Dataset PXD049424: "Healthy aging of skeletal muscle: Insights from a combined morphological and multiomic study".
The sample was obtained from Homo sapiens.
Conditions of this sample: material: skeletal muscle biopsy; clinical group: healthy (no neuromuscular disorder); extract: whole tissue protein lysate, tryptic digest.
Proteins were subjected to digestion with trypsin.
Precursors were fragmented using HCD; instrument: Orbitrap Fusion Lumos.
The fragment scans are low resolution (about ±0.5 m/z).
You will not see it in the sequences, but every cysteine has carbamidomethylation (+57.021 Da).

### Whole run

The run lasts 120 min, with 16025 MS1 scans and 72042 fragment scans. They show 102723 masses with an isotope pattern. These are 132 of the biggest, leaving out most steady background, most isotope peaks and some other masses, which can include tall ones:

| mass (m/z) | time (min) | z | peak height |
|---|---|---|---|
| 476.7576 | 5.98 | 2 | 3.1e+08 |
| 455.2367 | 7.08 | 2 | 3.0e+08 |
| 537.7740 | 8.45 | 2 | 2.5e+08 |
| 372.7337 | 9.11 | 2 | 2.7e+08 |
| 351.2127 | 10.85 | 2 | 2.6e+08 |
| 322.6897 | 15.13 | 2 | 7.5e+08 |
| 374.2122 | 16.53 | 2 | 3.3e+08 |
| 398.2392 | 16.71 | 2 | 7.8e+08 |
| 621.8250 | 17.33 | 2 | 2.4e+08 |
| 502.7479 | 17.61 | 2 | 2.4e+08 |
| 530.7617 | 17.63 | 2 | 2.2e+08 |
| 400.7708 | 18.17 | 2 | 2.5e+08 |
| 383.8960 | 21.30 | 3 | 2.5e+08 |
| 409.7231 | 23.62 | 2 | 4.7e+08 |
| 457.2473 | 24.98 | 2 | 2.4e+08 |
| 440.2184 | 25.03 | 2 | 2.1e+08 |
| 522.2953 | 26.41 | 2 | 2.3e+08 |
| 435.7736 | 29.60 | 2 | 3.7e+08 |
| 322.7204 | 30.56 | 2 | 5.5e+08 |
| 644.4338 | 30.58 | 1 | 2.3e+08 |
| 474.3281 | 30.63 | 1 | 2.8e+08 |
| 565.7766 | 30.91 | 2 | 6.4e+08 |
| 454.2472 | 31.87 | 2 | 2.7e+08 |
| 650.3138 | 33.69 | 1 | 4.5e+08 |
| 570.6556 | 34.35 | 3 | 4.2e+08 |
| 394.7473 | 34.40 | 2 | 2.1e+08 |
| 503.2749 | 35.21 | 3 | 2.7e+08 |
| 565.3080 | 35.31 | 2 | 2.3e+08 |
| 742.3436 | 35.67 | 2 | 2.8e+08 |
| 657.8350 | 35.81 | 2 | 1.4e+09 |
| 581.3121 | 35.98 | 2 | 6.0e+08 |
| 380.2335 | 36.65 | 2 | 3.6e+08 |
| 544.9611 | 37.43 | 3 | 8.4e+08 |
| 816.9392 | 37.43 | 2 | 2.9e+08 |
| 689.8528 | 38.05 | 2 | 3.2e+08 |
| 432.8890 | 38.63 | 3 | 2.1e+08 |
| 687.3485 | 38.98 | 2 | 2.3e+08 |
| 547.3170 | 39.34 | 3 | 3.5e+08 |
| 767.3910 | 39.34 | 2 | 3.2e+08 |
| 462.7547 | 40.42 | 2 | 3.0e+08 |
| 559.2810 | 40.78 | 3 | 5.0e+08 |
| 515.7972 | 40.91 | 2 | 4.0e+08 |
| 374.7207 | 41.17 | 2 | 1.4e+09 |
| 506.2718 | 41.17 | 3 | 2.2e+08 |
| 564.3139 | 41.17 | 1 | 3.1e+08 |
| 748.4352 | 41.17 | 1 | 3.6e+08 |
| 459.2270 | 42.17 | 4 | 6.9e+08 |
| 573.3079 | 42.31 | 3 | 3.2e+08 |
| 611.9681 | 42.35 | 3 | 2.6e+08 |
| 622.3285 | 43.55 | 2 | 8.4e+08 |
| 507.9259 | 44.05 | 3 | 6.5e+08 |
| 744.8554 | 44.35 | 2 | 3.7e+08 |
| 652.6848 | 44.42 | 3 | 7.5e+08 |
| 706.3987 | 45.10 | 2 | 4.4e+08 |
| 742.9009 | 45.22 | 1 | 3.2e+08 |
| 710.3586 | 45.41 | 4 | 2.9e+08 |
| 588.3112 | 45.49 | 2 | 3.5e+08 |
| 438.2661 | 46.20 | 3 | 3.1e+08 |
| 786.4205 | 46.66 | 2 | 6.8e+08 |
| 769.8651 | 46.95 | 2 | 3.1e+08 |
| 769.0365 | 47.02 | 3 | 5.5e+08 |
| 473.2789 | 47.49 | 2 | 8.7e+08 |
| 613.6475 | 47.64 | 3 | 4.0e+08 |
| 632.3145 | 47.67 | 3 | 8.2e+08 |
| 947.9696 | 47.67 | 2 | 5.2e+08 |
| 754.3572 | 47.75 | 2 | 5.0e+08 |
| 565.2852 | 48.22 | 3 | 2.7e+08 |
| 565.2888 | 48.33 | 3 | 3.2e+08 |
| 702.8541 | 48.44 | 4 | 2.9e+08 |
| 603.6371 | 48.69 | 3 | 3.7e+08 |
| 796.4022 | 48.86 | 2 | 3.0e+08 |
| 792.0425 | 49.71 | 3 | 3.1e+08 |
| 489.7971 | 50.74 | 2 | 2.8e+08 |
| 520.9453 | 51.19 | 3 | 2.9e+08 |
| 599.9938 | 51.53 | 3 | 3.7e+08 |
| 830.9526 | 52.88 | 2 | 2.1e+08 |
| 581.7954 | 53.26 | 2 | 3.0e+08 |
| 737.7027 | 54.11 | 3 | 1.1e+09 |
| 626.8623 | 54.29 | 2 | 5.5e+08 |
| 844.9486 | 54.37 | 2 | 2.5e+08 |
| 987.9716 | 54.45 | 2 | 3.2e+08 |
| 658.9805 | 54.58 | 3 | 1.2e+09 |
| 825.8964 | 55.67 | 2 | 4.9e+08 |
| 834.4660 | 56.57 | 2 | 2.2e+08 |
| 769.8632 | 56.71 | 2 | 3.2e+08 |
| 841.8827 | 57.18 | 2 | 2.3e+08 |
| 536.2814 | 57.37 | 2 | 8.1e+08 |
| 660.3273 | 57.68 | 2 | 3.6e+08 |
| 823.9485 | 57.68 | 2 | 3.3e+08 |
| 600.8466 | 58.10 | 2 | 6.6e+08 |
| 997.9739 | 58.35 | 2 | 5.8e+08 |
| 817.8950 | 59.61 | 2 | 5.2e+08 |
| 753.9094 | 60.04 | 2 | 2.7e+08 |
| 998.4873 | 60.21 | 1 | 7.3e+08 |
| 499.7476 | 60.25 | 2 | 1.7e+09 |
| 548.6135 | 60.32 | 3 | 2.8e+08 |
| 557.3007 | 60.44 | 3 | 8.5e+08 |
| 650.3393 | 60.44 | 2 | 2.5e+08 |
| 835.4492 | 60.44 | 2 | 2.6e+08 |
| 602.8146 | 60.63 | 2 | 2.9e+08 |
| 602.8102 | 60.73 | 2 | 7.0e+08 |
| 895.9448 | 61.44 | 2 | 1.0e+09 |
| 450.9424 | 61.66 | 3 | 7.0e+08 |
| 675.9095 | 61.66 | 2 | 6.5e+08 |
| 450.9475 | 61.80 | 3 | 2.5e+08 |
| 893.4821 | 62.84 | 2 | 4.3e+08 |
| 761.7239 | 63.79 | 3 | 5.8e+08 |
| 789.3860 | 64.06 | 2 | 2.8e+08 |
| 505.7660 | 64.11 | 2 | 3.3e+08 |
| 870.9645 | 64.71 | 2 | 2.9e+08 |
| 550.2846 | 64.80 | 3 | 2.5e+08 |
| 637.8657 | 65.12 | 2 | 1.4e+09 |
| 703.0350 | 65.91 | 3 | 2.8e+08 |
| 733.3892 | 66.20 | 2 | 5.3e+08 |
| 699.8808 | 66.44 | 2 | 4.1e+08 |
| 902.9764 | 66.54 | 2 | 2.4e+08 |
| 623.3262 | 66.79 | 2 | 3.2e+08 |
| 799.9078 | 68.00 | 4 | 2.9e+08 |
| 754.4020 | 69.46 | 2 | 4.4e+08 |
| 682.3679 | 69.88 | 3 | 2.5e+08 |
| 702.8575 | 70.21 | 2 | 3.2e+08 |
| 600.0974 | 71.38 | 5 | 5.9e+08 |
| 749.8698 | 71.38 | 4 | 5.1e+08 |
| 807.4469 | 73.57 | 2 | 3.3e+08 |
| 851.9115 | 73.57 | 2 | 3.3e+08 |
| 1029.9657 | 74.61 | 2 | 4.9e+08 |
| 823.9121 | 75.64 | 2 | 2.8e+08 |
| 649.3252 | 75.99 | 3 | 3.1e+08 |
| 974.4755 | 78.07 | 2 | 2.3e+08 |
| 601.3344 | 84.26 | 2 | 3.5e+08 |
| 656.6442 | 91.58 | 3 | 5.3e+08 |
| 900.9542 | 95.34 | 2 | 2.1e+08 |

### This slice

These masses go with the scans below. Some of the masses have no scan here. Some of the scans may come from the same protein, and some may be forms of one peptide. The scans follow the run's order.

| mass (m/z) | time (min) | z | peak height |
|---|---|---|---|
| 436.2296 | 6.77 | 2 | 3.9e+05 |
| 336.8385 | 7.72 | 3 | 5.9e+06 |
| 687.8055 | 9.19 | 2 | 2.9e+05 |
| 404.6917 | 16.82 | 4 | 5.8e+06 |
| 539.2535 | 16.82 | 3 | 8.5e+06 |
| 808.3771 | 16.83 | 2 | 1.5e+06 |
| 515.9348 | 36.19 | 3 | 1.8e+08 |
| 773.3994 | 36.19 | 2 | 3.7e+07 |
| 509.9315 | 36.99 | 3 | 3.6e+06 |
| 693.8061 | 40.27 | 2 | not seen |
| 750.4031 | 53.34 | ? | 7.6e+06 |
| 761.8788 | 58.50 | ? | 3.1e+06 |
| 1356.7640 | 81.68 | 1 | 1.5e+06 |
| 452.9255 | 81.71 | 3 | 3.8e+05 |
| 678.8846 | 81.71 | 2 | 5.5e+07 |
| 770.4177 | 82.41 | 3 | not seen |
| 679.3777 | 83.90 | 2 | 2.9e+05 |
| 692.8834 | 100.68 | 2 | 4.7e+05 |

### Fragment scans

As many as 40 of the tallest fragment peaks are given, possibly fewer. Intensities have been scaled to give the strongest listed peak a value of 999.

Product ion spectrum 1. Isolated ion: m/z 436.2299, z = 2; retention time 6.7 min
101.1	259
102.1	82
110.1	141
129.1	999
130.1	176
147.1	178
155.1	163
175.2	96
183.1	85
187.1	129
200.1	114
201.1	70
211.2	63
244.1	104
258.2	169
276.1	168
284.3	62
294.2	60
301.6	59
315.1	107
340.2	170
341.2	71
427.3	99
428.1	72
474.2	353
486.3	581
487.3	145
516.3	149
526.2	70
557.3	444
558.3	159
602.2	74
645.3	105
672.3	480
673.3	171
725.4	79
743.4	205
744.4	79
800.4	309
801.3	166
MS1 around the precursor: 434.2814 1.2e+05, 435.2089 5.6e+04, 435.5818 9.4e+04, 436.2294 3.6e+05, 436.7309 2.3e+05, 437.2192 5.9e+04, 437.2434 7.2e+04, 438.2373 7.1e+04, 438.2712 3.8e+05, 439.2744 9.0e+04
Interpreted peaks:
y(1)	147.1
y(2)	276.1
y(4)	486.3
y(5)	557.3
y(6)	672.3
y(7)	743.4
y(8)	800.4
b(3)	200.1
b(4)	315.1
y(2)-H2O	258.2
a(2)	101.1
b(2) or y(1)-H2O	129.1
precursor-H2O++	427.3
y(4) isotope	487.3
y(5) isotope	558.3
y(6) isotope	673.3
y(7) isotope	744.4
y(8) isotope	801.3
Suggested sequence: AGADAPIEK
Confidence: confident
Protein: Myosin-7 (MYH7, P12883)

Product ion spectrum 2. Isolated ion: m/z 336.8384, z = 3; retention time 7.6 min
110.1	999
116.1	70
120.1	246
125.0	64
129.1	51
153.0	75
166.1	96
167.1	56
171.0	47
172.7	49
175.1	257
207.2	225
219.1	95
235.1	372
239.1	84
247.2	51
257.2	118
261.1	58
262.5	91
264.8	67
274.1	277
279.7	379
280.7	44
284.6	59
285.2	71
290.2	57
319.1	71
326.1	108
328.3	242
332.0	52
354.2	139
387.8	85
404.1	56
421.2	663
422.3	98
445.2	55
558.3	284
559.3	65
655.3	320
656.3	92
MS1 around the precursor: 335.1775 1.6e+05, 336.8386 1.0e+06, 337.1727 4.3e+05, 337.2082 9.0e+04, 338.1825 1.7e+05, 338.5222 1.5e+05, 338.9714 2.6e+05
Interpreted peaks:
y(1)	175.1
y(2)	274.1
y(3)	421.2
y(4)	558.3
y(4)++	279.7
y(5)	655.3
y(5)++	328.3
y(5)+++	219.1
b(1)	116.1
b(3)	354.2
y(2)-NH3	257.2
a(3)	326.1
H immonium	110.1
F immonium	120.1
y(3) isotope	422.3
y(4) isotope	559.3
y(5) isotope	656.3
Suggested sequence: (fo)-STHPHFVR
Confidence: leaning
Runners-up: S(fo)THPHFVR, doubtful
Same sequence; the site is what is uncertain.
Protein: Myosin-7 (MYH7, P12883) (or a close relative), if the peptide is right

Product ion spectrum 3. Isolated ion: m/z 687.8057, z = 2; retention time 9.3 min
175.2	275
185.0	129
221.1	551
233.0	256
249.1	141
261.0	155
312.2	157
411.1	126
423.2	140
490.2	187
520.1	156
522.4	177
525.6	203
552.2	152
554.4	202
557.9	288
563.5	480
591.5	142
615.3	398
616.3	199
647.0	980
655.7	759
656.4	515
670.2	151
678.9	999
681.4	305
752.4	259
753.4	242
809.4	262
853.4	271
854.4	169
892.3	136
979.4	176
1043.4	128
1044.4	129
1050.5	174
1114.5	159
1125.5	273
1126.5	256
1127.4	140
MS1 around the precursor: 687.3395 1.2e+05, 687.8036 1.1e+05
Interpreted peaks:
y(1)	175.2
y(3)	423.2
y(4)	552.2
y(5)	681.4
y(6)	809.4
y(8)	1043.4
y(8)++	522.4
y(9)	1114.5
y(9)++	557.9
b(2)	261.0
a(2)	233.0
precursor-H2O++	678.9
Suggested sequence: EMASM(ox)KEEFTR
Confidence: confident
Protein: Myosin-7 (MYH7, P12883)

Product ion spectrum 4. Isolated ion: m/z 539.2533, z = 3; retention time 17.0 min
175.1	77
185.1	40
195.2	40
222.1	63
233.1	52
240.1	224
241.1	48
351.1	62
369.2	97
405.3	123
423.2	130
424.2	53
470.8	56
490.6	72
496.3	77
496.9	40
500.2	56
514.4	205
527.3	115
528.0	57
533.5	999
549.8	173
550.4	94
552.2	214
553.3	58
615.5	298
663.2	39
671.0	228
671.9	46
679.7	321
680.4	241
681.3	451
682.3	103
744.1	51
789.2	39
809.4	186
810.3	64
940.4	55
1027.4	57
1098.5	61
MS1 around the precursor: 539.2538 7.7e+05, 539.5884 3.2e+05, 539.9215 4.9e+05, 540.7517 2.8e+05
Against scan 3, the neutral mass is about 241.14 Da heavier. Shared peaks include that scan's y(1), y(3), y(4), y(5) and y(6).
Interpreted peaks:
y(1)	175.1
y(3)	423.2
y(4)	552.2
y(5)	681.3
y(6)	809.4
y(6)++	405.3
y(7)	940.4
y(7)++	470.8
y(8)	1027.4
y(8)++	514.4
y(9)	1098.5
y(9)++	549.8
y(10)++	615.5
y(11)++	679.7
y(12)++	744.1
b(2)-H2O	240.1
b(3)-H2O	369.2
b(4)-H2O	500.2
b(7)-H2O	789.2
b(11)++ or y(11)-H2O++	671.0
precursor-H2O+++	533.5
y(4) isotope	553.3
y(5) isotope	682.3
y(6) isotope	810.3
Suggested sequence: EKEMASMKEEFTR
Confidence: confident
Protein: Myosin-7 (MYH7, P12883)

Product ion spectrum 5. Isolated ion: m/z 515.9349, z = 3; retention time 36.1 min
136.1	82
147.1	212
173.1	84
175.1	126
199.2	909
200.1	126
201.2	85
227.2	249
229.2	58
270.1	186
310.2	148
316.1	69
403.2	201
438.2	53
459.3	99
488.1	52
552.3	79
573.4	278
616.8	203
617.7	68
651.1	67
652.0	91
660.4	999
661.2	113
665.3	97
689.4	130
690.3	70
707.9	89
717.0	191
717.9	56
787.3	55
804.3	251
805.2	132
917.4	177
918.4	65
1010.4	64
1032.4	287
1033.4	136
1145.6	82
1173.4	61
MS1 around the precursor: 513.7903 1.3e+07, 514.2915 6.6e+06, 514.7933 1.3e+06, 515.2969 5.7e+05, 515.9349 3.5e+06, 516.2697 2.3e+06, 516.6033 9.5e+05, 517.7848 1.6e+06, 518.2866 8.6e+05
Interpreted peaks:
y(1)	147.1
y(2)	310.2
y(3)	438.2
y(4)	552.3
y(5)	689.4
y(6)	804.3
y(7)	917.4
y(7)++	459.3
y(8)	1032.4
y(9)	1145.6
y(9)++	573.4
y(10)++	616.8
y(11)++	660.4
y(12)++	717.0
b(2)	227.2
y(6)-NH3	787.3
y(12)-H2O++	707.9
a(2)	199.2
Y immonium	136.1
y(5) isotope	690.3
y(6) isotope	805.2
y(7) isotope	918.4
y(8) isotope	1033.4
Suggested sequence: LLSSLDIDHNQYK
Confidence: confident
Protein: Myosin-7 (MYH7, P12883) (or a close relative)

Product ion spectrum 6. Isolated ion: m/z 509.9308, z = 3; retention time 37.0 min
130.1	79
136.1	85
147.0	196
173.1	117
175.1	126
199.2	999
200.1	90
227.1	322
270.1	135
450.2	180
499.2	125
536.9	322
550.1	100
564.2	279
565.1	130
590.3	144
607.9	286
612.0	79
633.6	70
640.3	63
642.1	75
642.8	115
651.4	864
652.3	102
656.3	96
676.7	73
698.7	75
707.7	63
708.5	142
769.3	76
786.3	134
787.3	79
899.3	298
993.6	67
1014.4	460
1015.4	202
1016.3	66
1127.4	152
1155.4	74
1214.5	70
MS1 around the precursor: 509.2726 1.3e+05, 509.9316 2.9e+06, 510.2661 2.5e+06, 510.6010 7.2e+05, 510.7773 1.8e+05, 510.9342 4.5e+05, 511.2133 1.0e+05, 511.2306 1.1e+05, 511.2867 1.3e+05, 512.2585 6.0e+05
Compared with scan 5, the neutral mass is about 18.01 Da lighter. Recurring here: scan 5's b(2) and y(1). Moved by the same mass, divided by the ion's charge: scan 5's y(6) to 786.3, y(7) to 899.3, y(7)++ to 450.2, y(8) to 1014.4, y(9) to 1127.4.
Interpreted peaks:
y(1)	147.0
y(6)	786.3
y(7)	899.3
y(7)++	450.2
y(8)	1014.4
y(9)	1127.4
y(9)++	564.2
y(10)	1214.5
y(10)++	607.9
y(11)++	651.4
y(12)++	707.7
b(2)	227.1
y(1)-NH3	130.1
y(6)-NH3	769.3
y(12)-H2O++	698.7
b(10)-H2O++	536.9
a(2)	199.2
y(8)-NH3++ or y(8)-H2O++	499.2
y(11)-NH3++ or y(11)-H2O++	642.8
Y immonium	136.1
y(6) isotope	787.3
y(8) isotope	1015.4
Suggested sequence: LLSSLDID(-h2o)HNQYK
Confidence: leaning
Protein: Myosin-7 (MYH7, P12883) (or a close relative), if the peptide is right

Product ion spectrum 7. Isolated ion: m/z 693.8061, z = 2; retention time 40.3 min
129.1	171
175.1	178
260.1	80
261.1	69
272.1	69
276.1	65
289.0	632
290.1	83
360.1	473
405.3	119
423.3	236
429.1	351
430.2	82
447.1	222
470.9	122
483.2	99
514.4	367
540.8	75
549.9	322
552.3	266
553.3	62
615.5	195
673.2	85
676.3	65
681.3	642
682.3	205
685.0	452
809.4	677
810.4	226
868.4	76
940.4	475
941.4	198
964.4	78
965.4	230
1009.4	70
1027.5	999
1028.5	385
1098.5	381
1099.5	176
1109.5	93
Against scan 3, this peptide measures about 12.00 Da heavier. Recurring here: scan 3's y(1), y(3), y(4), y(5) and y(6).
Interpreted peaks:
y(1)	175.1
y(2)	276.1
y(3)	423.3
y(4)	552.3
y(5)	681.3
y(6)	809.4
y(7)	940.4
y(7)++	470.9
y(8)	1027.5
y(8)++	514.4
y(9)	1098.5
y(9)++	549.9
y(10)++	615.5
b(2)	289.0
b(3)	360.1
b(4)	447.1
b(8)	964.4
y(8)-H2O	1009.4
y(9)-H2O++	540.8
b(4)-H2O	429.1
y(6)++ or y(3)-H2O	405.3
precursor-H2O++	685.0
b(4)-H2O isotope	430.2
y(4) isotope	553.3
y(5) isotope	682.3
y(6) isotope	810.4
y(7) isotope	941.4
y(8) isotope	1028.5
y(9) isotope	1099.5
Suggested sequence: (fo)-EMASMKEEFTR
Confidence: fairly confident
Protein: Myosin-7 (MYH7, P12883)

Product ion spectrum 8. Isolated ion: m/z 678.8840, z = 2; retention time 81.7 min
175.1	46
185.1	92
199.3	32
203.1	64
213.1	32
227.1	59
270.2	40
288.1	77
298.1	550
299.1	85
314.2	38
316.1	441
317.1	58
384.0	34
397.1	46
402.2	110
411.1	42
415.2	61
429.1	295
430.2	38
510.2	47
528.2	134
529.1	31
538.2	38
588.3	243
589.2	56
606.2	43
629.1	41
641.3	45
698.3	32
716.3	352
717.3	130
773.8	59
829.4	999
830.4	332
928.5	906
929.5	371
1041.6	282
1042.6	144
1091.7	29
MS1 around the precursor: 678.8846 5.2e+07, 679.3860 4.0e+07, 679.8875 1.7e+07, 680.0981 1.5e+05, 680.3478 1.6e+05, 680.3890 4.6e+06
Interpreted peaks:
y(3)	402.2
y(4)	588.3
y(5)	716.3
y(6)	829.4
y(6)++	415.2
y(7)	928.5
y(8)	1041.6
b(2)	203.1
b(3)	316.1
b(4)	429.1
b(5)	528.2
b(6)	641.3
y(2)-H2O	270.2
y(5)-H2O	698.3
b(2)-H2O	185.1
b(3)-H2O	298.1
b(4)-H2O	411.1
b(5)-H2O	510.2
b(4) isotope	430.2
b(5) isotope	529.1
y(4) isotope	589.2
y(5) isotope	717.3
y(6) isotope	830.4
y(7) isotope	929.5
y(8) isotope	1042.6
Suggested sequence: DSLLVIQWNIR
Confidence: confident
Protein: Myosin-7 (MYH7, P12883)

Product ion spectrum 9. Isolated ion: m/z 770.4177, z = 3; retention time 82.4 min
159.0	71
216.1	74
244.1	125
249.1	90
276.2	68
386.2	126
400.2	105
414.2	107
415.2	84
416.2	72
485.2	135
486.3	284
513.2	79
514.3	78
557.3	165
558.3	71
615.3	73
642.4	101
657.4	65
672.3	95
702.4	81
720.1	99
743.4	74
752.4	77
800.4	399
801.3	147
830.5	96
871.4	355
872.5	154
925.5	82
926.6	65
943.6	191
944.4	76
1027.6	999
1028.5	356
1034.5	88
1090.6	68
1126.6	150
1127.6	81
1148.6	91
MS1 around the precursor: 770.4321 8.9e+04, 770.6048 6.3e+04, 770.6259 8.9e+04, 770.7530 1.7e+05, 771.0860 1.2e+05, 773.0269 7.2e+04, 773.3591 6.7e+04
Relative to scan 1, this peptide measures about 1437.79 Da heavier. Recurring here: scan 1's y(2), y(4), y(5), y(6), y(7) and y(8).
Interpreted peaks:
y(2)	276.2
y(4)	486.3
y(4)++	244.1
y(5)	557.3
y(6)	672.3
y(7)	743.4
y(8)	800.4
y(9)	871.4
y(10)	1034.5
y(11)	1148.6
b(6)	642.4
b(8)	830.5
b(9)	943.6
b(10)	1090.6
b(13)++	720.1
b(9)-H2O	925.5
y(5) isotope	558.3
y(8) isotope	801.3
y(9) isotope	872.5
b(9) isotope	944.4
Suggested sequence: SSLKLLSTLFANYAGADAPIEK
Confidence: confident
Protein: Myosin-7 (MYH7, P12883)

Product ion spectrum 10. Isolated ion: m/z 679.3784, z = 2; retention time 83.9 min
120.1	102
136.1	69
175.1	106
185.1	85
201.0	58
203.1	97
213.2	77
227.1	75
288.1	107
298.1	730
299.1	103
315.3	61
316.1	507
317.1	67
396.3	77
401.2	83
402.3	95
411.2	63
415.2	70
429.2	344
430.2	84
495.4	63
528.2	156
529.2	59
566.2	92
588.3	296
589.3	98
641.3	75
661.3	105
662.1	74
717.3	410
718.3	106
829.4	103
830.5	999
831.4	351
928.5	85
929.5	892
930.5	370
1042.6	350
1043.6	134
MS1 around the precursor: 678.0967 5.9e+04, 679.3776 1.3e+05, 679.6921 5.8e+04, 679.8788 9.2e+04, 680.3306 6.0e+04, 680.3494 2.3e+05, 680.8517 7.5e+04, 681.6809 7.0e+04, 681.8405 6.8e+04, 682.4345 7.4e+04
Relative to scan 8, this peptide measures about 0.99 Da heavier. Shared peaks include scan 8's b(2), b(3), b(4), b(5), b(6), y(3) and y(4).
Interpreted peaks:
y(3)	402.3
y(4)	588.3
y(5)	717.3
y(6)	830.5
y(7)	929.5
y(8)	1042.6
b(2)	203.1
b(3)	316.1
b(4)	429.2
b(5)	528.2
b(6)	641.3
b(2)-H2O	185.1
b(3)-H2O	298.1
b(4)-H2O	411.2
a(4)	401.2
a(8)	928.5
y(1) or a(2)	175.1
y(2) or a(3)	288.1
b(4) isotope	430.2
b(5) isotope	529.2
y(4) isotope	589.3
y(5) isotope	718.3
y(6) isotope	831.4
y(7) isotope	930.5
y(8) isotope	1043.6
Suggested sequence: DSLLVIQ(deam)WNIR
Confidence: confident
Protein: Myosin-7 (MYH7, P12883)

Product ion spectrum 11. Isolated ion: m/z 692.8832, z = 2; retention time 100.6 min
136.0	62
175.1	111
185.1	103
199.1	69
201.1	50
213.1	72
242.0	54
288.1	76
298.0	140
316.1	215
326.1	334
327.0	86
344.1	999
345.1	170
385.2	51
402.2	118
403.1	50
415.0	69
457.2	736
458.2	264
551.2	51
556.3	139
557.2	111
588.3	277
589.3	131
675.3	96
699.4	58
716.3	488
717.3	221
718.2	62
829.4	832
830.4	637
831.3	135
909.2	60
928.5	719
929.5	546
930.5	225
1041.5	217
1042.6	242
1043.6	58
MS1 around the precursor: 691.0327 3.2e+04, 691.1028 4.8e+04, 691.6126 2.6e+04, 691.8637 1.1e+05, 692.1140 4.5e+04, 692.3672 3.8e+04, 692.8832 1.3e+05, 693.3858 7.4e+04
Against scan 8, the neutral mass is about 28.00 Da heavier. Recurring here: scan 8's y(3), y(4), y(5), y(6), y(6)++, y(7) and y(8). Moved by the same mass: scan 8's b(3) to 344.1, b(4) to 457.2, b(5) to 556.3.
Interpreted peaks:
y(1)	175.1
y(2)	288.1
y(3)	402.2
y(4)	588.3
y(5)	716.3
y(6)	829.4
y(6)++	415.0
y(7)	928.5
y(8)	1041.5
b(3)	344.1
b(4)	457.2
b(5)	556.3
y(3)-NH3	385.2
y(5)-NH3	699.4
b(2)-H2O	213.1
b(3)-H2O	326.1
a(3)	316.1
b(4) isotope	458.2
y(4) isotope	589.3
y(5) isotope	717.3
y(7) isotope	929.5
Suggested sequence: (fo)-DSLLVIQWNIR
Confidence: leaning
Runners-up: DS(fo)LLVIQWNIR, doubtful
Same sequence; the site is what is uncertain.
Protein: Myosin-7 (MYH7, P12883)

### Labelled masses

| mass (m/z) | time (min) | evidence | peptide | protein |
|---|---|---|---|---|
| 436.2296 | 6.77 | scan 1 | AGADAPIEK | MYH7 |
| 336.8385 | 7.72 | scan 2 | (fo)-STHPHFVR (uncertain) | MYH7 (or a close relative), if the peptide is right |
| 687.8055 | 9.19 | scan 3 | EMASM(ox)KEEFTR | MYH7 |
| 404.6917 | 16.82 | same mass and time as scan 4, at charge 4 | EKEMASMKEEFTR | MYH7 |
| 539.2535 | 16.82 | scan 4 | EKEMASMKEEFTR | MYH7 |
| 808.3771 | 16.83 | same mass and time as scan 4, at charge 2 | EKEMASMKEEFTR | MYH7 |
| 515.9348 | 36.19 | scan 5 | LLSSLDIDHNQYK | MYH7 (or a close relative) |
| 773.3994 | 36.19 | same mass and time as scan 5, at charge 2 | LLSSLDIDHNQYK | MYH7 (or a close relative) |
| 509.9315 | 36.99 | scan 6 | LLSSLDID(-h2o)HNQYK (uncertain) | MYH7 (or a close relative), if the peptide is right |
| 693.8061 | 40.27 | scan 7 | (fo)-EMASMKEEFTR | MYH7 |
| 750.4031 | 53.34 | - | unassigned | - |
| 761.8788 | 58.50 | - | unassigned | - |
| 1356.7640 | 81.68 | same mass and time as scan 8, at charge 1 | DSLLVIQWNIR | MYH7 |
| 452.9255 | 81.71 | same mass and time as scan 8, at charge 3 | DSLLVIQWNIR | MYH7 |
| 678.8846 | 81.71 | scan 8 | DSLLVIQWNIR | MYH7 |
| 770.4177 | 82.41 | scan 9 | SSLKLLSTLFANYAGADAPIEK | MYH7 |
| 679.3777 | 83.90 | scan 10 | DSLLVIQ(deam)WNIR | MYH7 |
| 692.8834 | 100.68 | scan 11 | (fo)-DSLLVIQWNIR (site uncertain) | MYH7 |

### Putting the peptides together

- Scans 1, 3, 4, 5, 7, 8, 9, 10 and 11: 6 peptides of Myosin-7 (MYH7, P12883). These scans cover residues 612-633, 745-757, 809-819 and 846-858 of its 1935 residues. 1 of the peptides could also come from a close relative. Scans 2 and 6 may belong here too.